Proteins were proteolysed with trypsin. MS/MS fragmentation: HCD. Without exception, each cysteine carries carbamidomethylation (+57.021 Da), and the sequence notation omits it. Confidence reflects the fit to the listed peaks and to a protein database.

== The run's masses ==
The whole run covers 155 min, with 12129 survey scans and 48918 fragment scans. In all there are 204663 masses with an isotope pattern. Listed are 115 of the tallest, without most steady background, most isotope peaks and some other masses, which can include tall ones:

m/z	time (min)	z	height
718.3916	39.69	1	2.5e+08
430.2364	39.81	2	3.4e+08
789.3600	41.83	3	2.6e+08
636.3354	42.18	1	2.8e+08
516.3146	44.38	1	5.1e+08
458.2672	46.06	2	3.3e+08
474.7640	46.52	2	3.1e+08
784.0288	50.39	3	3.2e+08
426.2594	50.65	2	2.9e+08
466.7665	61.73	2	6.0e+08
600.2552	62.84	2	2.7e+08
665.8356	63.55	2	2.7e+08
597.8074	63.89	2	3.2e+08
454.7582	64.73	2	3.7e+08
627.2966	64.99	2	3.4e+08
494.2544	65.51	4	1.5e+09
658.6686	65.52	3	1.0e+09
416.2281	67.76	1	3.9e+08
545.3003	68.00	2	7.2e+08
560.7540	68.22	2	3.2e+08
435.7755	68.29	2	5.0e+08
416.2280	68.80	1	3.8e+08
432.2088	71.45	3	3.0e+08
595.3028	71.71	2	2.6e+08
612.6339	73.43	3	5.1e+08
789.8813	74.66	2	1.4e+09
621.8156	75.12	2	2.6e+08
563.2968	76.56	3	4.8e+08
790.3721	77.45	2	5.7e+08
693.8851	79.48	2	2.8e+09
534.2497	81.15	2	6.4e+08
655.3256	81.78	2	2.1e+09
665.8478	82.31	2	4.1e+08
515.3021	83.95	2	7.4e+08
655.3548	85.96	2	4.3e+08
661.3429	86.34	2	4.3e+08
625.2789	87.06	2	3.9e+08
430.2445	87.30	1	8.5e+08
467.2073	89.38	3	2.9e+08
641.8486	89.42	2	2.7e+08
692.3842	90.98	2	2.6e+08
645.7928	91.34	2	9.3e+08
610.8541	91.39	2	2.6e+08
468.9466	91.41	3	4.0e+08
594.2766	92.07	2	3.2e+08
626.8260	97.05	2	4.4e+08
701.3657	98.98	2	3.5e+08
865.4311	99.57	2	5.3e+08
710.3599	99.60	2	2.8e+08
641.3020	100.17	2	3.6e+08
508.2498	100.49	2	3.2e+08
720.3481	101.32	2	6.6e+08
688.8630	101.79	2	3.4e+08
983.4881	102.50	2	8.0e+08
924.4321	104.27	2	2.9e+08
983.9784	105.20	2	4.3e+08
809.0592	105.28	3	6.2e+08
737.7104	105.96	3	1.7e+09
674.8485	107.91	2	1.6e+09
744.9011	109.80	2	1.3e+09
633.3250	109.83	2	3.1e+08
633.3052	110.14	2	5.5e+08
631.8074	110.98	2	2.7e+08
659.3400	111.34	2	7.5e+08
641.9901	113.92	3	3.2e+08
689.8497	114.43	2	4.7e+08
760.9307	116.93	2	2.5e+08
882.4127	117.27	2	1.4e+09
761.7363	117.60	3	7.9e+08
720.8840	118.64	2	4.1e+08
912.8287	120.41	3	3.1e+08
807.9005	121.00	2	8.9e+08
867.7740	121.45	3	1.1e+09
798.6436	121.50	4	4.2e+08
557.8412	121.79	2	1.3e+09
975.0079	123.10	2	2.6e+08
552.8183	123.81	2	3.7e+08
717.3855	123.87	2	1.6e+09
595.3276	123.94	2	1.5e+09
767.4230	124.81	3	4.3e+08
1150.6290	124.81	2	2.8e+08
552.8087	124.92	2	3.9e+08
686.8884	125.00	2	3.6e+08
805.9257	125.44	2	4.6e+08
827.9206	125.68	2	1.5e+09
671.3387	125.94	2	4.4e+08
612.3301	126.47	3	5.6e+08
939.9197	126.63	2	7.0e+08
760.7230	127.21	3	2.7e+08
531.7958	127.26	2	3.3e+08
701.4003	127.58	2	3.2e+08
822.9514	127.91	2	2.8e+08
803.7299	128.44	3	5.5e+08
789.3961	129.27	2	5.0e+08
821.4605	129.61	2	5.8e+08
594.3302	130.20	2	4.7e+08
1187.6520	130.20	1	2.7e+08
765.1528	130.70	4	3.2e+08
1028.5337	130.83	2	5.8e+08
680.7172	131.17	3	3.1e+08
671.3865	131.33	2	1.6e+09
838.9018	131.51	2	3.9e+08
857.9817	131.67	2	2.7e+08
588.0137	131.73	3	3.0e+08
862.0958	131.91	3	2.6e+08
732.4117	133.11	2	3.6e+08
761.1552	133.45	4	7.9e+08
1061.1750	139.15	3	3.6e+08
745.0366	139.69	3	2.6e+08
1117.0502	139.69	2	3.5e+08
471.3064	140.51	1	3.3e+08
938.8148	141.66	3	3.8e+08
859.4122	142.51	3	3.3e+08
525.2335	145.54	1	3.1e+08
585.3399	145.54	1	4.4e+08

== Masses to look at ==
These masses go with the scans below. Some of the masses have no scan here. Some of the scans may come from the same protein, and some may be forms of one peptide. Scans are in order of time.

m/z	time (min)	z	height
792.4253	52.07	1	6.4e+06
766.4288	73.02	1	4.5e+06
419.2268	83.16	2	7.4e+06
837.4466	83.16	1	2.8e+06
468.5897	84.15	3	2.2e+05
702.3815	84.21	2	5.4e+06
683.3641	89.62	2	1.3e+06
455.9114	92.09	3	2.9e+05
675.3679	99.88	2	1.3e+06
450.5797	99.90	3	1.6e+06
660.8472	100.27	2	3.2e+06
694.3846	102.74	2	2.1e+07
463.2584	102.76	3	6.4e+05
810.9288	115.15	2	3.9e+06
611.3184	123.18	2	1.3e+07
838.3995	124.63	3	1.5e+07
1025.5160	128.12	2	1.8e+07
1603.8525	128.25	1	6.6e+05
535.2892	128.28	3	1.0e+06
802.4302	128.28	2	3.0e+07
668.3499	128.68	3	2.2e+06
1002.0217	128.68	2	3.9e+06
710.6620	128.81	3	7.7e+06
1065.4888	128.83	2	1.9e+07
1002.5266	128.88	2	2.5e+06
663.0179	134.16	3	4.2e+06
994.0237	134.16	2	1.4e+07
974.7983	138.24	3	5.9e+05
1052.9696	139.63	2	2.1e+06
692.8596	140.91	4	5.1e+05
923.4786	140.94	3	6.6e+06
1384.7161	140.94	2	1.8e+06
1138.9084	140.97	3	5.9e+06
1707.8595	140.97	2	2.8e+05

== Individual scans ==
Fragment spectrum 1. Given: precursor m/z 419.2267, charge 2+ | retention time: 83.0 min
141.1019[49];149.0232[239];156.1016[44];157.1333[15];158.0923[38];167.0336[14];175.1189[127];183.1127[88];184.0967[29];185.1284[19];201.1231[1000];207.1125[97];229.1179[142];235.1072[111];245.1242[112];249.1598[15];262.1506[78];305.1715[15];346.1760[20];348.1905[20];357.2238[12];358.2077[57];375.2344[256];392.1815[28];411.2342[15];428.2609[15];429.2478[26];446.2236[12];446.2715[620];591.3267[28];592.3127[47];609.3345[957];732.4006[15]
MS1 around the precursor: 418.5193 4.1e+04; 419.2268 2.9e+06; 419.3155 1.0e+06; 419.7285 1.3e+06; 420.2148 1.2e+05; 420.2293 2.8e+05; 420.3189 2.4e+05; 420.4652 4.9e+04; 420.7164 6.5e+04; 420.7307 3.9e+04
Peptide: DLYALSR
Est. probability: 99%
Matched peaks: 157.1333 int. AL-CO, 158.0923 y1-NH3+, 175.1189 y1+, 185.1284 int. AL, 201.1231 a2+, 207.1125 int. YA-CO, 229.1179 b2+, 235.1072 int. YA, 245.1242 y2-NH3+, 262.1506 y2+, 305.1715 y5++, 348.1905 int. LYA, 357.2238 y3-H2O+, 358.2077 y3-NH3+, 375.2344 y3+, 392.1815 b3+, 428.2609 y4-H2O+, 429.2478 y4-NH3+, 446.2715 y4+, 591.3267 y5-H2O+, 592.3127 y5-NH3+, 609.3345 y5+

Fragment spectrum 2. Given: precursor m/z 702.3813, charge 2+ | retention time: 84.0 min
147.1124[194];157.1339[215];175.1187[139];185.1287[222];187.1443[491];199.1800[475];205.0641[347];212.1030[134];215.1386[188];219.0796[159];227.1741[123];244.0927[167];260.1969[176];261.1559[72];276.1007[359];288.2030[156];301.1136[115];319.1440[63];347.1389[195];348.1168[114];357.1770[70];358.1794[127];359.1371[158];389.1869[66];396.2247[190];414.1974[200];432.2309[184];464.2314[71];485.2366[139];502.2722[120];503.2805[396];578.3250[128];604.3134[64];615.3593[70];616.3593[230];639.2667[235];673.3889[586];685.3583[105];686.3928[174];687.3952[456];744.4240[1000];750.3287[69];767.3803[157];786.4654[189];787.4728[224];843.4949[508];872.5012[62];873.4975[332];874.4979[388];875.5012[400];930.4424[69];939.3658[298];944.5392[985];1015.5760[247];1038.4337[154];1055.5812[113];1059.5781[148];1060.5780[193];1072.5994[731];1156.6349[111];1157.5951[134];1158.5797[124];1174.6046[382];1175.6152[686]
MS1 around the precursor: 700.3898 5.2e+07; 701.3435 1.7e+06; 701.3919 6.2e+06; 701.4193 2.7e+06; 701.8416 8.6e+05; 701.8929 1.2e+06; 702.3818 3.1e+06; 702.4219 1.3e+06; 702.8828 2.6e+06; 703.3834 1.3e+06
Peptide: LAM[Oxidation]GATVAGLNEIK
Est. probability: 99%
Matched peaks: 147.1124 y1+, 157.1339 a2+, 185.1287 b2+, 260.1969 y2+, 276.1007 int. AM[Oxidation]G, 347.1389 int. AM[Oxidation]GA, 357.1770 int. LNE, 389.1869 b4+, 396.2247 b5-CH4SO+, 414.1974 int. GLNE, 503.2805 y4+, 616.3593 y5+, 673.3889 y6+, 744.4240 y7+, 843.4949 y8+, 944.5392 y9+, 1015.5760 y10+, 1055.5812 y11-NH3+, 1072.5994 y11+

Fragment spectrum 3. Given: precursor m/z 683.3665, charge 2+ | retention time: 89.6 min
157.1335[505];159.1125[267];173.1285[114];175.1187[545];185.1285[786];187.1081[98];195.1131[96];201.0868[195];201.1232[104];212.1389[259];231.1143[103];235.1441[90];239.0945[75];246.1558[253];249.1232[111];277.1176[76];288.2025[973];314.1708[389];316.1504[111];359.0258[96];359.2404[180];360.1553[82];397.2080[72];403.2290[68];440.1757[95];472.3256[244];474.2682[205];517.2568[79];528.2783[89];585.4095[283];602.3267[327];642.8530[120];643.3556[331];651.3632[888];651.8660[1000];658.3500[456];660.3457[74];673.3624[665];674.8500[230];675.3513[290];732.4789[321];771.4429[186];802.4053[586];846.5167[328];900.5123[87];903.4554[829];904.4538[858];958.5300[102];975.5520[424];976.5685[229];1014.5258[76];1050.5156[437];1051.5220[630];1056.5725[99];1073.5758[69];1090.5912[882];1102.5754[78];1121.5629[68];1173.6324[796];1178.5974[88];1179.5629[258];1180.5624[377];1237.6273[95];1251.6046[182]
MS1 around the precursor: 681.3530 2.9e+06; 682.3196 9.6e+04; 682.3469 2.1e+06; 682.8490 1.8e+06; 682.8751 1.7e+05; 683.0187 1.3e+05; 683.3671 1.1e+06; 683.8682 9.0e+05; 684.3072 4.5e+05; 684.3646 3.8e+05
Peptide: KM[Oxidation]DENFLLIAR
Est. probability: 99%
Matched peaks: 175.1187 y1+, 212.1389 b2-CH4SO+, 246.1558 y2+, 359.2404 y3+, 472.3256 y4+, 585.4095 y5+, 651.3632 p-CH4SO++, 651.8660 p-CH4SO++ isotope, 674.8500 p-NH3++, 675.3513 p-NH3++ isotope, 732.4789 y6+, 846.5167 y7+, 958.5300 y8-NH3+, 1056.5725 b9-CH4SO+, 1073.5758 y9-NH3+, 1090.5912 y9+, 1173.6324 y10-CH4SO+, 1237.6273 y10+

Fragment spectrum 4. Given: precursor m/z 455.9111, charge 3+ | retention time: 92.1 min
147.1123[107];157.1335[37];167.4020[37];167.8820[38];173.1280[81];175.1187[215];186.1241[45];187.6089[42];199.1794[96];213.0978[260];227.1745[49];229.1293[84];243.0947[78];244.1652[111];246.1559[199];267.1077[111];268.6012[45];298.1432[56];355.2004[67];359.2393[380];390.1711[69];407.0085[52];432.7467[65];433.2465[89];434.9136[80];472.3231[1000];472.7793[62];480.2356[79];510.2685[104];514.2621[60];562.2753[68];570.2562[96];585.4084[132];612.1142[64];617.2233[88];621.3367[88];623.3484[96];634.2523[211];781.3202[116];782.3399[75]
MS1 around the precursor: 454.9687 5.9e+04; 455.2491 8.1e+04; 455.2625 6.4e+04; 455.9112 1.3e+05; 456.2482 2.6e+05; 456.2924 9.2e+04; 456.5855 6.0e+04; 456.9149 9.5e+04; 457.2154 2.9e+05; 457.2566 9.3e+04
Same neutral mass as scan 3, at another charge, but 3 min later. The peaks in common include that scan's y1+, y2+, y3+, y4+ and y5+.
Peptide: KM[Oxidation]DENFLLIAR
Est. probability: 99%
Matched peaks: 175.1187 y1+, 199.1794 int. LL-CO, 227.1745 int. LL, 229.1293 y2-NH3+, 246.1559 y2+, 359.2393 y3+, 472.3231 y4+, 585.4084 y5+, 617.2233 b5-NH3+, 634.2523 b5+, 781.3202 b6+

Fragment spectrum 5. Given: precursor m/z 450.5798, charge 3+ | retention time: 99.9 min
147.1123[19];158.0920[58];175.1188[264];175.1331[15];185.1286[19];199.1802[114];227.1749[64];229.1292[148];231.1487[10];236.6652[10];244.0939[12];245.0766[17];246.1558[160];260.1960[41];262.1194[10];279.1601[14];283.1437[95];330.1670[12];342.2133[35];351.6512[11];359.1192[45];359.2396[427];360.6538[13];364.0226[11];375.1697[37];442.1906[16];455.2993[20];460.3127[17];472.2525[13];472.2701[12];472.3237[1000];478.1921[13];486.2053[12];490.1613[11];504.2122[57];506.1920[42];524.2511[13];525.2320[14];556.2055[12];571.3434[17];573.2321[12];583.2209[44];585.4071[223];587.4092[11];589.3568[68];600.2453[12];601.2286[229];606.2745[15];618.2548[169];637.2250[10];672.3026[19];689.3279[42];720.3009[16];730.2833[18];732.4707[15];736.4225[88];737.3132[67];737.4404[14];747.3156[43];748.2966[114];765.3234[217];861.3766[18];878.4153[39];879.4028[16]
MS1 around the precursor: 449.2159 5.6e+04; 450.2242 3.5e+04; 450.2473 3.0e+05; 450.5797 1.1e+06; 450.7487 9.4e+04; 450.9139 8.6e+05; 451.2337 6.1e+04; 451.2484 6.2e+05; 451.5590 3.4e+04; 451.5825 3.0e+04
Relative to scan 4, this peptide measures about 15.99 Da lighter. Recurring here: that scan's y1+, y2+, y3+, y4+ and y5+. Moved by the same mass: that scan's b5+ to 618.2548, b6+ to 765.3234.
Peptide: KMDENFLLIAR
Est. probability: 99%
Matched peaks: 158.0920 y1-NH3+, 175.1188 y1+, 185.1286 int. IA, 199.1802 int. LL-CO, 227.1749 int. LL, 229.1292 y2-NH3+, 236.6652 y4++, 244.0939 b4-NH3++, 245.0766 int. DE, 246.1558 y2+, 262.1194 int. NF, 342.2133 y3-NH3+, 359.1192 int. DEN, 359.2396 y3+, 375.1697 b3+, 455.2993 y4-NH3+, 472.3237 y4+, 486.2053 b4-H2O+, 490.1613 int. MDEN, 504.2122 b4+, 585.4071 y5+, 600.2453 b5-H2O+, 601.2286 b5-NH3+, 618.2548 b5+, 732.4707 y6+, 747.3156 b6-H2O+, 748.2966 b6-NH3+, 765.3234 b6+, 861.3766 b7-NH3+, 878.4153 b7+

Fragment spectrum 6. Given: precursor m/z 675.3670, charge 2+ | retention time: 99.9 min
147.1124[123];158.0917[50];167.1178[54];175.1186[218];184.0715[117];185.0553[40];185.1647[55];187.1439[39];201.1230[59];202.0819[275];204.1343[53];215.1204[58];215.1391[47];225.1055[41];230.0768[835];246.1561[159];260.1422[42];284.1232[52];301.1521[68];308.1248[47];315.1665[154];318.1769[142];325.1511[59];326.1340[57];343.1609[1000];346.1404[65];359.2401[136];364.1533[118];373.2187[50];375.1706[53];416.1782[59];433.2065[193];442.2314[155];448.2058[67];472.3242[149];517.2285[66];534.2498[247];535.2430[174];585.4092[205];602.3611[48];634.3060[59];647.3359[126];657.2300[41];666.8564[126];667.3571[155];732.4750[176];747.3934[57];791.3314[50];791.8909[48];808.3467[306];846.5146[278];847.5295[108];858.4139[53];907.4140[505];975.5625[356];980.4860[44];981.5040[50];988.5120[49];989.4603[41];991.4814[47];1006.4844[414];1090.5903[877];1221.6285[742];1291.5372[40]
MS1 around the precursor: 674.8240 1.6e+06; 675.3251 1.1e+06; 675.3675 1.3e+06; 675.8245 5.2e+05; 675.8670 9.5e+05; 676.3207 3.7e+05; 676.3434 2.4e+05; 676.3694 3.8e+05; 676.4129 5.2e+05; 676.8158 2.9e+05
The same neutral mass as scan 5, in a different charge state and at about the same time. The peaks in common include scan 5's b3+, y1+, y2+, y3+, y4+, y5+ and y6+.
Peptide: KMDENFLLIAR
Est. probability: 99%
Matched peaks: 158.0917 y1-NH3+, 175.1186 y1+, 246.1561 y2+, 260.1422 b2+, 359.2401 y3+, 375.1706 b3+, 472.3242 y4+, 585.4092 y5+, 666.8564 p-NH3++, 667.3571 p-NH3++ isotope, 732.4750 y6+, 846.5146 y7+, 975.5625 y8+, 991.4814 b8+, 1090.5903 y9+, 1221.6285 y10+
Probably mixed in: FDTIQIVSADDK, 2+, precursor 676.34. Ions: 147.1124 y1+, 364.1533 b3+, 448.2058 y4+, 634.3060 y6+, 747.3934 y7+

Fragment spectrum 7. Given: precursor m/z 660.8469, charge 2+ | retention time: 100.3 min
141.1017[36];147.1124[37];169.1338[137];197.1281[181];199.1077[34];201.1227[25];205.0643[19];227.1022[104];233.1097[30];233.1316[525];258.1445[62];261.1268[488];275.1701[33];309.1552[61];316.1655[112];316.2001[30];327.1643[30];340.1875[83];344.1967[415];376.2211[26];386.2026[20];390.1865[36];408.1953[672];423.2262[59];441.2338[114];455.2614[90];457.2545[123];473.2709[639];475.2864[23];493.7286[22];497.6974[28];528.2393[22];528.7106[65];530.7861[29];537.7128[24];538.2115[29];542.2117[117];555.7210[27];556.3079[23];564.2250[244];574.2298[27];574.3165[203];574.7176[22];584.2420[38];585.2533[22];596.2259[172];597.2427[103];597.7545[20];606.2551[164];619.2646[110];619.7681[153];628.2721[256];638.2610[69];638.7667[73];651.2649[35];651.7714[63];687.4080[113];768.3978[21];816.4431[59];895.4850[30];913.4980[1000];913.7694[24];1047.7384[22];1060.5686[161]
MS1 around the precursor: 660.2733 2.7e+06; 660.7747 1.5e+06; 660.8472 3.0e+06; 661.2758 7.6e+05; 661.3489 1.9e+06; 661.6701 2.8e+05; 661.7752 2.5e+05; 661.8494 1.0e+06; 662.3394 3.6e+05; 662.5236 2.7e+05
Peptide: M[Oxidation]LFPEITPTQK
Est. probability: 99%
Matched peaks: 147.1124 y1+, 197.1281 b2-CH4SO+, 199.1077 int. TP, 227.1022 int. PE, 233.1316 a2+, 258.1445 y2-NH3+, 261.1268 b2+, 275.1701 y2+, 309.1552 int. PTQ-H2O, 327.1643 int. PTQ, 340.1875 int. PEI, 344.1967 b3-CH4SO+, 376.2211 y3+, 390.1865 b3-H2O+, 408.1953 b3+, 441.2338 int. PEIT, 455.2614 y4-H2O+, 457.2545 y8++, 473.2709 y4+, 530.7861 y9++, 556.3079 y5-H2O+, 574.3165 y5+, 687.4080 y6+, 816.4431 y7+, 895.4850 y8-H2O+, 913.4980 y8+, 1060.5686 y9+

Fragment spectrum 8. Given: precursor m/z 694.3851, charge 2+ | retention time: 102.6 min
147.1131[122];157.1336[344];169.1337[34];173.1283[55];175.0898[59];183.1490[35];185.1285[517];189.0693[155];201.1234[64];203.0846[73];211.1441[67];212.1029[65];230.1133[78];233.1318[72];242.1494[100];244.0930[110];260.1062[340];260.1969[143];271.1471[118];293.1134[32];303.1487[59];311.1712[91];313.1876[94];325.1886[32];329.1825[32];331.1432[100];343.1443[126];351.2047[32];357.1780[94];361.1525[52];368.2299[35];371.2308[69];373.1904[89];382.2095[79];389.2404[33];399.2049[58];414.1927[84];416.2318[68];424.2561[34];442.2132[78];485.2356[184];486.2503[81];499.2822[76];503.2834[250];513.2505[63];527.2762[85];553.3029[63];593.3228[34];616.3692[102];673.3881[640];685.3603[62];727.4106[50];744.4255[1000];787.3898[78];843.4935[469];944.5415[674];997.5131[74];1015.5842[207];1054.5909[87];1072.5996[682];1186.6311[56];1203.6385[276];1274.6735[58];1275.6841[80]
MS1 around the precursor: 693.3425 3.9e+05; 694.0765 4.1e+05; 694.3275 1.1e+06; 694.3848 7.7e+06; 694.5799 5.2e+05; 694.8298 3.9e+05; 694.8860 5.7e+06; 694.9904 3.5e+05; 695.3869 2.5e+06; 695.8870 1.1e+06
Relative to scan 2, this peptide measures about 15.99 Da lighter. Recurring here: scan 2's y4+, y5+, y6+, y7+, y8+, y9+, y10+ and y11+. Shifted by that mass: scan 2's b4+ to 373.1904.
Peptide: LAMGATVAGLNEIK
Est. probability: 99%
Matched peaks: 147.1131 y1+, 157.1336 a2+, 173.1283 int. TV-CO, 175.0898 int. AM-CO, 185.1285 b2+, 189.0693 int. MG, 201.1234 int. TV, 203.0846 int. AM, 212.1029 int. GAT-H2O, 230.1133 int. GAT, 242.1494 int. AGL, 244.0930 int. NE, 260.1062 int. AMG, 260.1969 y2+, 329.1825 int. GATV, 331.1432 int. AMGA, 357.1780 int. LNE, 361.1525 int. MGAT, 371.2308 y3-H2O+, 373.1904 b4+, 389.2404 y3+, 499.2822 y10-H2O++, 503.2834 y4+, 593.3228 y12-H2O++, 616.3692 y5+, 673.3881 y6+, 744.4255 y7+, 843.4935 y8+, 944.5415 y9+, 1015.5842 y10+, 1054.5909 y11-H2O+, 1072.5996 y11+, 1203.6385 y12+, 1274.6735 y13+, 1275.6841 y13+ isotope

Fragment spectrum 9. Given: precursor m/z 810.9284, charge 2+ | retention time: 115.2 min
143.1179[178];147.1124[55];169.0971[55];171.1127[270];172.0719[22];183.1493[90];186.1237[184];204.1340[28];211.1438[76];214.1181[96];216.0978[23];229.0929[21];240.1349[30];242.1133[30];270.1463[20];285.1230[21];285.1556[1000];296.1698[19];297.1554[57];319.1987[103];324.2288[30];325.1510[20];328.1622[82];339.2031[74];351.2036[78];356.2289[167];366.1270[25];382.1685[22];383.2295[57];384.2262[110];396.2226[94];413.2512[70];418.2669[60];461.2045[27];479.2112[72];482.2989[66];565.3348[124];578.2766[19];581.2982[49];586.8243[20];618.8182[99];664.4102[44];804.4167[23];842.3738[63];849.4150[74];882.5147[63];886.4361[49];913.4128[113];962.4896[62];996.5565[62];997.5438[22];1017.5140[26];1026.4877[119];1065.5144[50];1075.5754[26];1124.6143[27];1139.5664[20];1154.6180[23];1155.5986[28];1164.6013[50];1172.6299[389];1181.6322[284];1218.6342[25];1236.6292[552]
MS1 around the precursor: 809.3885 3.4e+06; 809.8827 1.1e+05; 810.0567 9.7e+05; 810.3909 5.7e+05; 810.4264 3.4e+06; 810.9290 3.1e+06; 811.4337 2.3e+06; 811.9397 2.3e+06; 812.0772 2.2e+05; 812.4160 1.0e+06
Peptide: AVNVPLLANM[Oxidation]TEFGK at M+1
Est. probability: 99%
Matched peaks: 143.1179 a2+, 147.1124 y1+, 171.1127 b2+, 183.1493 int. PL-CO, 186.1237 y2-H2O+, 204.1340 y2+, 211.1438 int. PL, 214.1181 int. VN, 285.1556 b3+, 324.2288 int. PLL, 351.2036 y3+, 356.2289 a4+, 384.2262 b4+, 581.2982 y5+, 618.8182 y11++, 842.3738 y7+, 849.4150 y8-CH4SO+, 913.4128 y8+, 962.4896 y9-CH4SO+, 1026.4877 y9+, 1075.5754 y10-CH4SO+, 1139.5664 y10+, 1172.6299 y11-CH4SO+, 1218.6342 y11-H2O+, 1236.6292 y11+

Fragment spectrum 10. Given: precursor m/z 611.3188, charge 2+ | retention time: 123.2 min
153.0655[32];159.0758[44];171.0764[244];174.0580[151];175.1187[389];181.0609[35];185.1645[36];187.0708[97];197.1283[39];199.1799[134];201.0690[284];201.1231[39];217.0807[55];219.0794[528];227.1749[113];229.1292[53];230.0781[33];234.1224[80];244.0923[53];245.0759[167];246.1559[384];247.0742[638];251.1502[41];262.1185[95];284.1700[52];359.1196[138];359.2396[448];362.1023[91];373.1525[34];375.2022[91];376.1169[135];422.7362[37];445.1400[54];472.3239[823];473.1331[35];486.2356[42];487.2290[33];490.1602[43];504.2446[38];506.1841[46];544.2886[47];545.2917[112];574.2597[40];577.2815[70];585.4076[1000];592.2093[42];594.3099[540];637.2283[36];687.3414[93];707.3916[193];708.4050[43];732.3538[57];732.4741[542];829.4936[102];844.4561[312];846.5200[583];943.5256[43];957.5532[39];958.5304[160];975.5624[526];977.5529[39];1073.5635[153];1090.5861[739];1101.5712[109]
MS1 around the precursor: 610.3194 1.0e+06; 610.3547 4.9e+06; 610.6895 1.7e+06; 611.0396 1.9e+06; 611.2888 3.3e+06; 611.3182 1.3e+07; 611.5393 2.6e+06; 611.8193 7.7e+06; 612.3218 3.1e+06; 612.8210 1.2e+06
Relative to scan 5, this peptide measures about 128.09 Da lighter. Shared peaks include that scan's y1+, y2+, y3+, y4+, y5+ and y6+. Shifted by that mass: that scan's b3+ to 247.0742 (b2+ here), b4+ to 376.1169 (b3+ here), b5+ to 490.1602 (b4+ here), b6+ to 637.2283 (b5+ here).
Peptide: MDENFLLIAR
Est. probability: 99%
Matched peaks: 175.1187 y1+, 199.1799 int. LL-CO, 217.0807 int. DE-CO, 219.0794 a2+, 227.1749 int. LL, 229.1292 y2-NH3+, 234.1224 int. NF-CO, 244.0923 int. EN, 245.0759 int. DE, 246.1559 y2+, 247.0742 b2+, 262.1185 int. NF, 359.1196 int. DEN, 359.2396 y3+, 375.2022 int. NFL, 376.1169 b3+, 472.3239 y4+, 473.1331 b4-NH3+, 490.1602 b4+, 504.2446 int. ENFL, 506.1841 int. DENF, 585.4076 y5+, 637.2283 b5+, 732.4741 y6+, 829.4936 y7-NH3+, 846.5200 y7+, 957.5532 y8-H2O+, 958.5304 y8-NH3+, 975.5624 y8+, 1073.5635 y9-NH3+, 1090.5861 y9+

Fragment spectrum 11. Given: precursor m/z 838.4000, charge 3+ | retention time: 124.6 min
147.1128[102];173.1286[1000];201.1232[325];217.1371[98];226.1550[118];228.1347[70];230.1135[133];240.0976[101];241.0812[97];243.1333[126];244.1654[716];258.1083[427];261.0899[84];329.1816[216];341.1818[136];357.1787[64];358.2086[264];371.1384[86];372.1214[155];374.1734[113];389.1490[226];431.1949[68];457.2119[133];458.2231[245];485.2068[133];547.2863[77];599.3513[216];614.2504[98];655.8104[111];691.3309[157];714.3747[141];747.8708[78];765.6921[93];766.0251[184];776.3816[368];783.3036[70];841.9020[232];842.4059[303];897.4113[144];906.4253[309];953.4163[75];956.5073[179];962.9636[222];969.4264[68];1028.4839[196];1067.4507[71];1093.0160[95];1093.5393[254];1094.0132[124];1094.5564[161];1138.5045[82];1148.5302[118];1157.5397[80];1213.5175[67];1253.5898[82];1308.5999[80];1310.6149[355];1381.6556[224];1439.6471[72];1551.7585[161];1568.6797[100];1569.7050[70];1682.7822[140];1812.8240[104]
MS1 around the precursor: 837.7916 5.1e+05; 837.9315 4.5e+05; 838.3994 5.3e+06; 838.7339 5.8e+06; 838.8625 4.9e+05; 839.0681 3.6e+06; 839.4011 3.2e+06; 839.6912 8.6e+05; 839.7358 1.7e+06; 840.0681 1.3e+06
Peptide: TVQEMIEMGLAGCHIEDQINPK
Est. probability: 99%
Matched peaks: 147.1128 y1+, 173.1286 a2+, 201.1232 b2+, 226.1550 y2-H2O+, 228.1347 int. VQ, 230.1135 int. QE-CO, 240.0976 int. QE-H2O, 243.1333 int. IE, 244.1654 y2+, 258.1083 int. QE, 261.0899 int. EM, 329.1816 b3+, 341.1818 y3-NH3+, 357.1787 int. VQE, 358.2086 y3+, 371.1384 int. QEM-H2O, 374.1734 int. EMI, 389.1490 int. QEM, 431.1949 int. IEMG, 458.2231 b4+, 547.2863 y9++, 599.3513 y5+, 655.8104 y11++, 691.3309 y12++, 714.3747 y6+, 747.8708 y13++, 776.3816 y14++, 841.9020 y15++, 842.4059 y15++ isotope, 897.4113 y16-H2O++, 906.4253 y16++, 956.5073 y8+, 962.9636 y17++, 1028.4839 y18++, 1093.0160 y19++, 1148.5302 y20-NH3++, 1253.5898 y10+, 1310.6149 y11+, 1381.6556 y12+, 1551.7585 y14+

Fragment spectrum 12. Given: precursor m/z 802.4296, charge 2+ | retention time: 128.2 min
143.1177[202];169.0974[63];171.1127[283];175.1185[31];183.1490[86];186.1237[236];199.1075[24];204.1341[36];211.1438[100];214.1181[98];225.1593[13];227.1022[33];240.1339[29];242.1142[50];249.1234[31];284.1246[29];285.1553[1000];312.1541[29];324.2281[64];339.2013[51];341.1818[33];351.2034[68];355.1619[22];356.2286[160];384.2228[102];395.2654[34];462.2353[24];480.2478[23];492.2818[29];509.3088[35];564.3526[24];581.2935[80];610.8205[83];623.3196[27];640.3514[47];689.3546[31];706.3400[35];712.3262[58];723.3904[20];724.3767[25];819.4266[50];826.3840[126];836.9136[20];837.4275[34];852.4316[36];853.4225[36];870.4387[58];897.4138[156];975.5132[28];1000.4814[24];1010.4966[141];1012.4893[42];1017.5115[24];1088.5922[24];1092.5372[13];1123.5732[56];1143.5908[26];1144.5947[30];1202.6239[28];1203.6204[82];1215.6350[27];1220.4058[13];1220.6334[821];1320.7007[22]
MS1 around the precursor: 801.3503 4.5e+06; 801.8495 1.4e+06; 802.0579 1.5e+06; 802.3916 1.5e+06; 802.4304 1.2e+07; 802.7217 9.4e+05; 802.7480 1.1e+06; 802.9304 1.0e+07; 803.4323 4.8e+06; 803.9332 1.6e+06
Peptide: AVNVPLLANMTEFGK
Est. probability: 99%
Matched peaks: 143.1177 a2+, 171.1127 b2+, 183.1490 int. PL-CO, 186.1237 y2-H2O+, 204.1341 y2+, 211.1438 int. PL, 214.1181 int. VN, 285.1553 b3+, 324.2281 int. PLL, 351.2034 y3+, 356.2286 a4+, 384.2228 b4+, 395.2654 int. PLLA, 462.2353 y4-H2O+, 480.2478 y4+, 509.3088 int. PLLAN, 581.2935 y5+, 610.8205 y11++, 640.3514 int. PLLANM, 712.3262 y6+, 826.3840 y7+, 897.4138 y8+, 1010.4966 y9+, 1123.5732 y10+, 1202.6239 y11-H2O+, 1220.6334 y11+

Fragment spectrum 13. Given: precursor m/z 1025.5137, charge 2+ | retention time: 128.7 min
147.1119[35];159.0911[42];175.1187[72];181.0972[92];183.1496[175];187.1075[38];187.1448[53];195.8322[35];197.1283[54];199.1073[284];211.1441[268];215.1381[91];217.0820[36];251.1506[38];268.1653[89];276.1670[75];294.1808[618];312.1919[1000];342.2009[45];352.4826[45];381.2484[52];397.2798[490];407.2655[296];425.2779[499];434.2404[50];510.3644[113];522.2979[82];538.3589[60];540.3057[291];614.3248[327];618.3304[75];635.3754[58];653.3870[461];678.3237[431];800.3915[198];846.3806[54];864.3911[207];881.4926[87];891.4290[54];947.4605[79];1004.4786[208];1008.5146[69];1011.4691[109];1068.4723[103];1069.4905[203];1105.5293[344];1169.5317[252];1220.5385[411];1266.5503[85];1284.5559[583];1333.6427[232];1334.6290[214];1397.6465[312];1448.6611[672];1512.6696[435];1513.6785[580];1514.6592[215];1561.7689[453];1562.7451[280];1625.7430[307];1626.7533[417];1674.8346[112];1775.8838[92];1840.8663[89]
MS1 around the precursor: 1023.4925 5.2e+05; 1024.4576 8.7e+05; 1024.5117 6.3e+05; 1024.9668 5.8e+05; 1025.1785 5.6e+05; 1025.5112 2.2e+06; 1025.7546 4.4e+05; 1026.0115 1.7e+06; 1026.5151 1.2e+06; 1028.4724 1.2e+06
Peptide: LPTIIDIDTGFGEPM[Oxidation]SATR
Est. probability: 99%
Matched peaks: 175.1187 y1+, 181.0972 int. PT-H2O, 183.1496 a2+, 187.1448 int. TI-CO, 197.1283 int. TI-H2O, 199.1073 int. PT, 211.1441 b2+, 215.1381 int. TI, 217.0820 int. DT, 276.1670 y2+, 294.1808 b3-H2O+, 312.1919 b3+, 342.2009 int. IID, 397.2798 a4+, 407.2655 b4-H2O+, 425.2779 b4+, 434.2404 y4+, 510.3644 a5+, 538.3589 b5+, 540.3057 int. PTIID, 614.3248 y6-CH4SO+, 635.3754 b6-H2O+, 653.3870 b6+, 678.3237 y6+, 800.3915 y8-CH4SO+, 846.3806 y8-H2O+, 864.3911 y8+, 881.4926 b8+, 947.4605 y9-CH4SO+, 1004.4786 y10-CH4SO+, 1011.4691 y9+, 1068.4723 y10+, 1105.5293 y11-CH4SO+, 1169.5317 y11+, 1266.5503 y12-H2O+, 1284.5559 y12+, 1333.6427 y13-CH4SO+, 1397.6465 y13+, 1448.6611 y14-CH4SO+, 1512.6696 y14+, 1513.6785 y14+ isotope, 1625.7430 y15+, 1626.7533 y15+ isotope, 1674.8346 y16-CH4SO+, 1775.8838 y17-CH4SO+

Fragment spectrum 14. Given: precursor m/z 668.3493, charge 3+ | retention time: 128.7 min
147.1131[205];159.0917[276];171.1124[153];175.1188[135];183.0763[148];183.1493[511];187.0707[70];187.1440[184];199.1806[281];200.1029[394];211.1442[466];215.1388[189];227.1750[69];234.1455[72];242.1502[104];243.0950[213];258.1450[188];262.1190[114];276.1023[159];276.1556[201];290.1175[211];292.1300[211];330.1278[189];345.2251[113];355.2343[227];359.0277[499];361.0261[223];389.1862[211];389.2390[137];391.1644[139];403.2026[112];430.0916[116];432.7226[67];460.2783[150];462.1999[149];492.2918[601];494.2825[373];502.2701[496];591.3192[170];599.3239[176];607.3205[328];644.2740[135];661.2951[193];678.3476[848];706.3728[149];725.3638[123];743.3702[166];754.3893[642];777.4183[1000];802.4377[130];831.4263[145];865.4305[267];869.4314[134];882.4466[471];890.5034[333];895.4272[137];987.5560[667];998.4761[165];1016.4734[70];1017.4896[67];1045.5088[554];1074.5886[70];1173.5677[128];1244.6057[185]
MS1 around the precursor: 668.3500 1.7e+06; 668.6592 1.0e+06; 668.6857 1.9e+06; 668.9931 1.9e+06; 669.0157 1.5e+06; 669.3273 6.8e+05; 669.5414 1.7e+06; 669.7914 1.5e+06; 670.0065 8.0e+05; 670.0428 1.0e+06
Peptide: LLQM[Oxidation]PGSWSPLVSMAIEK
Est. probability: 99%
Matched peaks: 147.1131 y1+, 159.0917 Imm-W, 183.1493 int. PL-CO, 199.1806 a2+, 211.1442 int. PL, 227.1750 b2+, 242.1502 int. LQ, 258.1450 y2-H2O+, 276.1023 int. QM[Oxidation], 276.1556 y2+, 290.1175 int. SMA, 355.2343 b3+, 389.1862 int. LQM[Oxidation], 389.2390 y3+, 403.2026 int. SMAI, 460.2783 y4+, 494.2825 y9++, 502.2701 b4+, 591.3192 y5+, 599.3239 b5+, 678.3476 y6+, 725.3638 b7-H2O+, 743.3702 b7+, 777.4183 y7+, 890.5034 y8+, 987.5560 y9+, 998.4761 b9-H2O+, 1074.5886 y10+

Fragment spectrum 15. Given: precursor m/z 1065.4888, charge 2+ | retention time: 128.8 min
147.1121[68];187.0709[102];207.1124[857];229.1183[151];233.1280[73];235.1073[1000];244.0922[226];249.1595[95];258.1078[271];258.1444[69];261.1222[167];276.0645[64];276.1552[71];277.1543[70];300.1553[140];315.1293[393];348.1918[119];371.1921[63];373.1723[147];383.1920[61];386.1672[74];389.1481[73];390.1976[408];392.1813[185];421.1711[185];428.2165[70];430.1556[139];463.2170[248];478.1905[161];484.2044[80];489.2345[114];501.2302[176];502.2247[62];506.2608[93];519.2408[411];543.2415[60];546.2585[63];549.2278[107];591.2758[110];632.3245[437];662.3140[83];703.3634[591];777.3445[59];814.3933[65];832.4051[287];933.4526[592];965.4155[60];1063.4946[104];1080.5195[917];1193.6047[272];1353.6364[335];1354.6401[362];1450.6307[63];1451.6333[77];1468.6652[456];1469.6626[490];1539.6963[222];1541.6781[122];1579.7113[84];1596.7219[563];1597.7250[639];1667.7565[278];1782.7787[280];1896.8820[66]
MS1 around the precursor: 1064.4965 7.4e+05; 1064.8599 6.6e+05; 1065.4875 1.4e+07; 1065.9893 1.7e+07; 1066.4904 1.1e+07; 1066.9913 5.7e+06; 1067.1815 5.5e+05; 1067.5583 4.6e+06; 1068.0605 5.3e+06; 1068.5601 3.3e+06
Peptide: AYIDAGADCIFTEALENEK
Est. probability: 99%
Matched peaks: 147.1121 y1+, 187.0709 int. DA, 207.1124 a2+, 229.1183 int. ID, 235.1073 b2+, 244.0922 int. EN, 249.1595 int. YI-CO, 258.1444 y2-H2O+, 276.0645 int. DC, 276.1552 y2+, 277.1543 int. YI, 300.1553 int. IDA, 315.1293 int. DAGA, 348.1918 b3+, 373.1723 y3-NH3+, 389.1481 int. DCI, 390.1976 y3+, 392.1813 int. YID, 428.2165 int. ALEN, 463.2170 b4+, 501.2302 y4-H2O+, 519.2408 y4+, 591.2758 b6+, 632.3245 y5+, 662.3140 b7+, 703.3634 y6+, 777.3445 b8+, 814.3933 y7-H2O+, 832.4051 y7+, 933.4526 y8+, 1063.4946 y9-NH3+, 1080.5195 y9+, 1193.6047 y10+, 1353.6364 y11+, 1354.6401 y11+ isotope, 1451.6333 y12-NH3+, 1468.6652 y12+, 1469.6626 y12+ isotope, 1539.6963 y13+, 1596.7219 y14+, 1597.7250 y14+ isotope, 1667.7565 y15+, 1782.7787 y16+

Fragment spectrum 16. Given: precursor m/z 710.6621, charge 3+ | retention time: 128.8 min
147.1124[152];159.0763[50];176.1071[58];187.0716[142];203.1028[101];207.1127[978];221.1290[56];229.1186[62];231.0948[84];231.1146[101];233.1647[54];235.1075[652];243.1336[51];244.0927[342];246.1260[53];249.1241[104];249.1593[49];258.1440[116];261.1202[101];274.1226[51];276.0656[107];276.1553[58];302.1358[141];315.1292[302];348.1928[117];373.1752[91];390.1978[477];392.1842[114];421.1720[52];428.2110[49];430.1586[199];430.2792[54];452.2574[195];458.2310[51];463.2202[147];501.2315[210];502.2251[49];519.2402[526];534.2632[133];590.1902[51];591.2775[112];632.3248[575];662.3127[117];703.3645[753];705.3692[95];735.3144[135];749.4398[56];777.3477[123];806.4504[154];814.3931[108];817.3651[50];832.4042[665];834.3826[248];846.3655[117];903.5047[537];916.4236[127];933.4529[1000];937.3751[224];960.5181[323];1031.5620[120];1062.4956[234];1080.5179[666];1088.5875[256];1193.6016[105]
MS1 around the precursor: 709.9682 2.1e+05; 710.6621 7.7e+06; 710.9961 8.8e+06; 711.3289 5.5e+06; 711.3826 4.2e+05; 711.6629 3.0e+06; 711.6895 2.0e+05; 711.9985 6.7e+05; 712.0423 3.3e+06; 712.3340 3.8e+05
The same neutral mass as scan 15, in a different charge state and at about the same time. Shared peaks include that scan's y3+, y4+, y5+, y6+, y7+, y8+, y9+ and y10+.
Peptide: AYIDAGADCIFTEALENEK
Est. probability: 99%
Matched peaks: 147.1124 y1+, 159.0763 int. DA-CO, 187.0716 int. DA, 207.1127 a2+, 221.1290 int. FT-CO, 229.1186 int. ID, 231.1146 int. FT-H2O, 235.1075 b2+, 243.1336 int. LE, 244.0927 int. EN, 246.1260 int. CI-CO, 249.1241 int. FT, 258.1440 y2-H2O+, 274.1226 int. CI, 276.0656 int. DC, 276.1553 y2+, 302.1358 int. TEA, 315.1292 int. DAGA, 348.1928 b3+, 373.1752 y3-NH3+, 390.1978 y3+, 392.1842 int. YID, 428.2110 int. ALEN, 458.2310 y8-H2O++, 463.2202 b4+, 501.2315 y4-H2O+, 519.2402 y4+, 534.2632 b5+, 591.2775 b6+, 632.3248 y5+, 662.3127 b7+, 703.3645 y6+, 777.3477 b8+, 814.3931 y7-H2O+, 832.4042 y7+, 834.3826 y15++, 916.4236 y8-NH3+, 933.4529 y8+, 937.3751 b9+, 1062.4956 y9-H2O+, 1080.5179 y9+, 1193.6016 y10+

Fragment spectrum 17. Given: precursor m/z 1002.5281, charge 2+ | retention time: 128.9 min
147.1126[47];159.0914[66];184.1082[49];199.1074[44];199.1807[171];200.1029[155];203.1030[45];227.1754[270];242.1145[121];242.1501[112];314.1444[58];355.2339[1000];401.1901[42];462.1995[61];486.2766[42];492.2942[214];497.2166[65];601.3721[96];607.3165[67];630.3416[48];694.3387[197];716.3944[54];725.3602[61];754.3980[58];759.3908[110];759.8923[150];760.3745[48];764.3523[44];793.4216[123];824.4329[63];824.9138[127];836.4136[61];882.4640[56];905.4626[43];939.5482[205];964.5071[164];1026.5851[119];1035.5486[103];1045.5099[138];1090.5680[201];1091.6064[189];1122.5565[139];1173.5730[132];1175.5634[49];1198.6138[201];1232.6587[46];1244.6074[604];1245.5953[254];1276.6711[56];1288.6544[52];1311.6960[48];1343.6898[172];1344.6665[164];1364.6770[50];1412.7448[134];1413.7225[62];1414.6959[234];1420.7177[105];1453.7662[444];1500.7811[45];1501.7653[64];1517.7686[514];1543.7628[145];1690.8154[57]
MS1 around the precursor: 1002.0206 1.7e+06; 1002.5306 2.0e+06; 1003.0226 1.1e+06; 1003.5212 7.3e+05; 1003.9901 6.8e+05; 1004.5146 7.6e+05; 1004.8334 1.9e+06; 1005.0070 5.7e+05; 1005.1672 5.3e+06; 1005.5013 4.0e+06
Peptide: LLQMPGSWSPLVSM[Oxidation]AIEK at M+1
Est. probability: 90%
Matched peaks: 147.1126 y1+, 159.0914 Imm-W, 199.1807 a2+, 227.1754 b2+, 242.1145 int. PGS, 355.2339 b3+, 486.2766 b4+, 607.3165 y5+, 694.3387 y6+, 759.3908 y14++, 759.8923 y14++ isotope, 793.4216 y7+, 824.9138 y15++, 939.5482 y9-CH4SO+, 1026.5851 y10-CH4SO+, 1090.5680 y10+, 1276.6711 y11+, 1420.7177 y13+, 1453.7662 y14-CH4SO+, 1517.7686 y14+, 1543.7628 b14+

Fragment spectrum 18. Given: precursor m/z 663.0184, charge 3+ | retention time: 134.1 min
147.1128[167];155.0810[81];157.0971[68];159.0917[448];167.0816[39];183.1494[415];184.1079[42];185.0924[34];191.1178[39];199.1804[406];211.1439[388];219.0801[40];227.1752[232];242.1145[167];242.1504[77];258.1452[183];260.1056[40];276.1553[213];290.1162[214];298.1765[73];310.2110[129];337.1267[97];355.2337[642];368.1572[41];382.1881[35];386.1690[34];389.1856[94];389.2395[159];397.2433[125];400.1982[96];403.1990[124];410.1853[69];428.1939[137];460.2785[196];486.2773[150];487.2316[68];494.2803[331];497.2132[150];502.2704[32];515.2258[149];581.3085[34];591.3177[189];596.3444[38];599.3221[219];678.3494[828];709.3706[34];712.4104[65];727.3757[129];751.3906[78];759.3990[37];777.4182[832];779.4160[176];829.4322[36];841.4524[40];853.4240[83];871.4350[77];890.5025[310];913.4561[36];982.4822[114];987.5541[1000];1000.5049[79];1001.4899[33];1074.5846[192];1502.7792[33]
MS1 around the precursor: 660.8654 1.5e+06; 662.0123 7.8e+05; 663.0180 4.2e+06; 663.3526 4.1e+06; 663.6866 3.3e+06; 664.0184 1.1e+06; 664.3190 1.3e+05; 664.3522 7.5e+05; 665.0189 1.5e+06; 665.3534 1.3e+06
Compared with scan 14, this peptide measures about 15.99 Da lighter. Shared peaks include that scan's y4+, y5+, y6+, y7+, y8+, y9+, y9++ and y10+. Moved by the same mass: that scan's b4+ to 486.2773, b7+ to 727.3757.
Peptide: LLQMPGSWSPLVSMAIEK
Est. probability: 99%
Matched peaks: 147.1128 y1+, 155.0810 int. PG, 157.0971 int. SP-CO, 159.0917 Imm-W, 167.0816 int. SP-H2O, 183.1494 int. PL-CO, 185.0924 int. SP, 199.1804 a2+, 211.1439 int. PL, 219.0801 int. SM, 227.1752 b2+, 242.1145 int. PGS, 242.1504 int. LQ, 258.1452 y2-H2O+, 260.1056 int. QM, 276.1553 y2+, 290.1162 int. SMA, 298.1765 int. SPL, 310.2110 int. PLV, 355.2337 b3+, 389.1856 int. VSMA, 389.2395 y3+, 397.2433 int. SPLV, 403.1990 int. SMAI, 428.1939 int. PGSW, 460.2785 y4+, 486.2773 b4+, 494.2803 y9++, 515.2258 int. PGSWS, 591.3177 y5+, 599.3221 int. PLVSMA, 678.3494 y6+, 709.3706 b7-H2O+, 727.3757 b7+, 751.3906 y14++, 777.4182 y7+, 890.5025 y8+, 913.4561 b8+, 982.4822 b9-H2O+, 987.5541 y9+, 1074.5846 y10+

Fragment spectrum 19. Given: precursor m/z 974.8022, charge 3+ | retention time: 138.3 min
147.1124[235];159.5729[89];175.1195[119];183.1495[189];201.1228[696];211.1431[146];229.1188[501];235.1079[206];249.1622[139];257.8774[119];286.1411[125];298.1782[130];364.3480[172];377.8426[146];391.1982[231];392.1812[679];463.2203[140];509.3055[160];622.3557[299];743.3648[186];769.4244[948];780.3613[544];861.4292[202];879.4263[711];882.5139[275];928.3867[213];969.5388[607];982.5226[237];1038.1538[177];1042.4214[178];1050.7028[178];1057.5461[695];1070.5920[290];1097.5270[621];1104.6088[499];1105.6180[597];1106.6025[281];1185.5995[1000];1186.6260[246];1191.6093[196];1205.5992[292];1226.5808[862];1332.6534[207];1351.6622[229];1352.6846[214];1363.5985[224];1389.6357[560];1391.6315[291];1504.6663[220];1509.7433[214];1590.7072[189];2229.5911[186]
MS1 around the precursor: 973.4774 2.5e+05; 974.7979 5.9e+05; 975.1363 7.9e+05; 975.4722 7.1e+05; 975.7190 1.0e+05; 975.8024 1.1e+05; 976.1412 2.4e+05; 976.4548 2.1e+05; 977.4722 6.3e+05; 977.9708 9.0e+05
Peptide: DLYALSRYDEYNSFDTSIFNFTLK
Est. probability: 99%
Matched peaks: 147.1124 y1+, 201.1228 a2+, 229.1188 b2+, 235.1079 int. YA, 392.1812 b3+, 463.2203 b4+, 622.3557 y5+, 769.4244 y6+, 882.5139 y7+, 969.5388 y8+, 1070.5920 y9+, 1097.5270 b9+, 1185.5995 y10+, 1226.5808 b10+, 1389.6357 b11+, 1590.7072 b13+

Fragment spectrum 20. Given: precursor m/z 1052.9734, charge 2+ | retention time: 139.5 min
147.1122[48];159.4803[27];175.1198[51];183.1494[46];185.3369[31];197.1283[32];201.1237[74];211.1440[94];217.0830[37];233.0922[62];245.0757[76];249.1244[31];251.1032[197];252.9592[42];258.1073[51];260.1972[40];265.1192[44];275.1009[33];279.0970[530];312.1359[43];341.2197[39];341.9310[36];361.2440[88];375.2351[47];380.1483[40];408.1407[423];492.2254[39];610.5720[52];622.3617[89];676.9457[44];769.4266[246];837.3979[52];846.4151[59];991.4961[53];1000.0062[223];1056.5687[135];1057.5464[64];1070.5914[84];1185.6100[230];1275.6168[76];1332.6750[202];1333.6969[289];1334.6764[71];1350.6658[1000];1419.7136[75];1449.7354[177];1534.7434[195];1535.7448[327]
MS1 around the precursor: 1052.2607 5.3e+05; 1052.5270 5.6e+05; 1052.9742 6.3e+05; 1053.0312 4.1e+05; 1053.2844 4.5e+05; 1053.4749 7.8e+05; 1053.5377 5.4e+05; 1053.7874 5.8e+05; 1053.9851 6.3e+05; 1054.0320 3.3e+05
Against scan 19, this peptide measures about 817.45 Da lighter. The peaks in common include scan 19's y1+, y5+, y6+, y9+ and y10+.
Peptide: YDEYN[Deamidated]SFDTSIFNFTLK
Est. probability: 90%
Matched peaks: 147.1122 y1+, 201.1237 int. SI, 217.0830 int. DT, 245.0757 int. DE, 249.1244 int. FT, 251.1032 a2+, 260.1972 y2+, 279.0970 b2+, 361.2440 y3+, 380.1483 a3+, 408.1407 b3+, 622.3617 y5+, 769.4266 y6+, 1070.5914 y9+, 1185.6100 y10+, 1332.6750 y11+, 1419.7136 y12+, 1534.7434 y13+, 1535.7448 y13+ isotope

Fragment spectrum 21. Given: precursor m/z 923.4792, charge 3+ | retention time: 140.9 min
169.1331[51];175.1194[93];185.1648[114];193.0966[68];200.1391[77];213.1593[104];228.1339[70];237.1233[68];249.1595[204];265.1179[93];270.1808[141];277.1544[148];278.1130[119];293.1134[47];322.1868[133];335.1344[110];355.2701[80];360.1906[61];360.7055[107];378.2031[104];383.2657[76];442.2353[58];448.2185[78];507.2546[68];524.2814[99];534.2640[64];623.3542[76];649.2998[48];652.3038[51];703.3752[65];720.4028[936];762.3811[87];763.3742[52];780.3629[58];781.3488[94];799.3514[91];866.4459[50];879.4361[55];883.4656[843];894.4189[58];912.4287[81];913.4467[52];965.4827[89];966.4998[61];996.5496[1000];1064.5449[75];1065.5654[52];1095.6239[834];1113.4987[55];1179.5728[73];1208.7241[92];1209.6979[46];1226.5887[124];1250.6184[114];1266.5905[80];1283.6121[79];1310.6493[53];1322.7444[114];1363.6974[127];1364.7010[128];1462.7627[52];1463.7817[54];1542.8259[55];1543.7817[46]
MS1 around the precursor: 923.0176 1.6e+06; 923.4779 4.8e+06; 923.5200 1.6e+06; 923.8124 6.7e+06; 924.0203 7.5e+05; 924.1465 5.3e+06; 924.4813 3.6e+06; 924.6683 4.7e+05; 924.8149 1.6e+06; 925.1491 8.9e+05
Peptide: LYTYEELSNLGYNIVIYPVTTFR
Est. probability: 99%
Matched peaks: 175.1194 y1+, 185.1648 int. IV-CO, 200.1391 int. NL-CO, 213.1593 int. IV, 228.1339 int. NL, 237.1233 int. YT-CO, 249.1595 a2+, 265.1179 int. YT, 277.1544 b2+, 278.1130 int. YN, 293.1134 int. YE, 322.1868 y2+, 335.1344 int. GYN, 360.1906 b3-H2O+, 360.7055 y6++, 378.2031 b3+, 442.2353 y7++, 448.2185 int. NLGY, 507.2546 y4-NH3+, 524.2814 y4+, 623.3542 y5+, 652.3038 b5-H2O+, 703.3752 y6-NH3+, 720.4028 y6+, 781.3488 b6-H2O+, 799.3514 b6+, 866.4459 y7-NH3+, 883.4656 y7+, 894.4189 b7-H2O+, 912.4287 b7+, 996.5496 y8+, 1095.6239 y9+, 1113.4987 b9+, 1226.5887 b10+, 1266.5905 b11-NH3+, 1283.6121 b11+, 1322.7444 y11+, 1542.8259 y13+

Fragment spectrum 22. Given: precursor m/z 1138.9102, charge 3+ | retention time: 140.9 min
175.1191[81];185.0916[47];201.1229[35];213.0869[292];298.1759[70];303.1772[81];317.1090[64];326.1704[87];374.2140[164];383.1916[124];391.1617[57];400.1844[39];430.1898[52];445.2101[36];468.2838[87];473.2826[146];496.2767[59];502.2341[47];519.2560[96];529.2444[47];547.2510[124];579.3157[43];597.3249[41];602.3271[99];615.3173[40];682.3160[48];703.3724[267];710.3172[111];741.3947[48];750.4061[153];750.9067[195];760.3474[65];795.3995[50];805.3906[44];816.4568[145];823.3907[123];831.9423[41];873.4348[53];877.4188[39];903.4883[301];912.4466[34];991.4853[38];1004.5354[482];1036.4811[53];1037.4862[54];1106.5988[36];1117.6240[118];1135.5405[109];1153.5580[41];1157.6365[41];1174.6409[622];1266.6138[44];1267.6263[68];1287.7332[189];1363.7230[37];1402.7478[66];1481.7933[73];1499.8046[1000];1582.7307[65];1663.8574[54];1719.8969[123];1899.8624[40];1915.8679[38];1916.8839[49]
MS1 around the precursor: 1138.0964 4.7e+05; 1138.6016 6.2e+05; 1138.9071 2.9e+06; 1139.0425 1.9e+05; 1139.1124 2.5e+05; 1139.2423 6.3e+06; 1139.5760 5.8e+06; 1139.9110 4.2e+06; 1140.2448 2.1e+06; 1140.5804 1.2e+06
Peptide: AGFDGVYISGSVLSNDLGYPDIGLTSLTEVAQR
Est. probability: 99%
Matched peaks: 175.1191 y1+, 185.0916 int. PD-CO, 201.1229 int. IS, 213.0869 int. PD, 303.1772 y2+, 317.1090 int. SND, 326.1704 int. PDI, 374.2140 y3+, 383.1916 int. PDIG, 391.1617 b4+, 400.1844 int. NDLG, 430.1898 int. LSND, 473.2826 y4+, 496.2767 int. PDIGL, 519.2560 a6+, 529.2444 b6-H2O+, 547.2510 b6+, 579.3157 y11-NH3++, 597.3249 int. PDIGLT, 602.3271 y5+, 682.3160 a7+, 703.3724 y6+, 710.3172 b7+, 741.3947 y14-H2O++, 750.4061 y14++, 750.9067 y14++ isotope, 795.3995 a8+, 805.3906 b8-H2O+, 816.4568 y7+, 823.3907 b8+, 831.9423 y15++, 903.4883 y8+, 1004.5354 y9+, 1036.4811 b11-H2O+, 1037.4862 b11-H2O+ isotope, 1117.6240 y10+, 1135.5405 b12-H2O+, 1153.5580 b12+, 1174.6409 y11+, 1287.7332 y12+, 1402.7478 y13+, 1481.7933 y14-H2O+, 1499.8046 y14+, 1582.7307 b16+, 1719.8969 y16+

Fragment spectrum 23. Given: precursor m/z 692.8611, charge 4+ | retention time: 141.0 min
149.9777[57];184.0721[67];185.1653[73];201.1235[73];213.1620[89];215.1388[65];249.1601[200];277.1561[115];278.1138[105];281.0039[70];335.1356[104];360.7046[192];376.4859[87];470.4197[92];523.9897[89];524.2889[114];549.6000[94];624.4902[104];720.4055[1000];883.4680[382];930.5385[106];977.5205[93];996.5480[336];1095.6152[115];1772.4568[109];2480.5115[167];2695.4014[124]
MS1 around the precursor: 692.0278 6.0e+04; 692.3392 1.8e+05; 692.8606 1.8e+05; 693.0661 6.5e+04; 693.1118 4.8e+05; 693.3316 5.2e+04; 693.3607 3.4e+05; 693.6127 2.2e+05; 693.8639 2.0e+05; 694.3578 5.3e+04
The same neutral mass as scan 21, at another charge and at about the same time. Recurring here: scan 21's b2+, y4+, y6+, y6++, y7+, y8+ and y9+.
Peptide: LYTYEELSNLGYNIVIYPVTTFR
Est. probability: 90%
Matched peaks: 185.1653 int. IV-CO, 201.1235 int. LS, 213.1620 int. IV, 249.1601 a2+, 277.1561 b2+, 278.1138 int. YN, 335.1356 int. GYN, 360.7046 y6++, 524.2889 y4+, 720.4055 y6+, 883.4680 y7+, 996.5480 y8+, 1095.6152 y9+

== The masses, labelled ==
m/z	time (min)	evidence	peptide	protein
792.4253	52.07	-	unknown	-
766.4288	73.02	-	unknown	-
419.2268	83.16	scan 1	DLYALSR	Methylisocitrate lyase (Q6MKA5)
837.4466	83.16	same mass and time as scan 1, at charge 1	DLYALSR	Methylisocitrate lyase (Q6MKA5)
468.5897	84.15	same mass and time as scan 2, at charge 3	LAM[Oxidation]GATVAGLNEIK	Methylisocitrate lyase (Q6MKA5)
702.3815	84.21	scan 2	LAM[Oxidation]GATVAGLNEIK	Methylisocitrate lyase (Q6MKA5)
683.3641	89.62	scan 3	KM[Oxidation]DENFLLIAR	Methylisocitrate lyase (Q6MKA5)
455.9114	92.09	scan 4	KM[Oxidation]DENFLLIAR	Methylisocitrate lyase (Q6MKA5)
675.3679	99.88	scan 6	KMDENFLLIAR	Methylisocitrate lyase (Q6MKA5)
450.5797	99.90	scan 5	KMDENFLLIAR	Methylisocitrate lyase (Q6MKA5)
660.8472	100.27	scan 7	M[Oxidation]LFPEITPTQK	Methylisocitrate lyase (Q6MKA5)
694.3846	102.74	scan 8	LAMGATVAGLNEIK	Methylisocitrate lyase (Q6MKA5)
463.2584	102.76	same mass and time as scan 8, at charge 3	LAMGATVAGLNEIK	Methylisocitrate lyase (Q6MKA5)
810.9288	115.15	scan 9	AVNVPLLANM[Oxidation]TEFGK at M+1	Methylisocitrate lyase (Q6MKA5)
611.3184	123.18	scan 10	MDENFLLIAR	Methylisocitrate lyase (Q6MKA5)
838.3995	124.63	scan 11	TVQEMIEMGLAGCHIEDQINPK	Methylisocitrate lyase (Q6MKA5)
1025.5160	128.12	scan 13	LPTIIDIDTGFGEPM[Oxidation]SATR	Methylisocitrate lyase (Q6MKA5)
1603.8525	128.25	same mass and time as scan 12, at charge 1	AVNVPLLANMTEFGK	Methylisocitrate lyase (Q6MKA5)
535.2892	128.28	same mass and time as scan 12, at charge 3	AVNVPLLANMTEFGK	Methylisocitrate lyase (Q6MKA5)
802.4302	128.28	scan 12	AVNVPLLANMTEFGK	Methylisocitrate lyase (Q6MKA5)
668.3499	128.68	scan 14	LLQM[Oxidation]PGSWSPLVSMAIEK	Methylisocitrate lyase (Q6MKA5)
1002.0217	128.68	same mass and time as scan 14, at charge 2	LLQM[Oxidation]PGSWSPLVSMAIEK	Methylisocitrate lyase (Q6MKA5)
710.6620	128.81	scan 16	AYIDAGADCIFTEALENEK	Methylisocitrate lyase (Q6MKA5)
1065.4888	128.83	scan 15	AYIDAGADCIFTEALENEK	Methylisocitrate lyase (Q6MKA5)
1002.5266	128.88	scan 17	LLQMPGSWSPLVSM[Oxidation]AIEK at M+1	Methylisocitrate lyase (Q6MKA5)
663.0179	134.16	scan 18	LLQMPGSWSPLVSMAIEK	Methylisocitrate lyase (Q6MKA5)
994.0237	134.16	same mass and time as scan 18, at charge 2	LLQMPGSWSPLVSMAIEK	Methylisocitrate lyase (Q6MKA5)
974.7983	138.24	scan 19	DLYALSRYDEYNSFDTSIFNFTLK	Methylisocitrate lyase (Q6MKA5)
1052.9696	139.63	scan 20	YDEYN[Deamidated]SFDTSIFNFTLK	Methylisocitrate lyase (Q6MKA5)
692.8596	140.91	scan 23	LYTYEELSNLGYNIVIYPVTTFR	Methylisocitrate lyase (Q6MKA5)
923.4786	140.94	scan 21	LYTYEELSNLGYNIVIYPVTTFR	Methylisocitrate lyase (Q6MKA5)
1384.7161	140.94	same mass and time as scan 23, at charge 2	LYTYEELSNLGYNIVIYPVTTFR	Methylisocitrate lyase (Q6MKA5)
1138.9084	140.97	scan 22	AGFDGVYISGSVLSNDLGYPDIGLTSLTEVAQR	Methylisocitrate lyase (Q6MKA5)
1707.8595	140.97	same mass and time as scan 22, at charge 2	AGFDGVYISGSVLSNDLGYPDIGLTSLTEVAQR	Methylisocitrate lyase (Q6MKA5)

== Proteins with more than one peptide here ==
- Scans 1, 2, 3, 4, 5, 6, 7, 8, 9, 10, 11, 12, 13, 14, 15, 16, 17, 18, 19, 20, 21, 22 and 23: 14 peptides of Methylisocitrate lyase (Bd2502, Q6MKA5). These scans cover residues 1-11, 24-74, 84-124, 152-162, 180-198, 206-220, 223-259 and 276-299 of its 299 residues.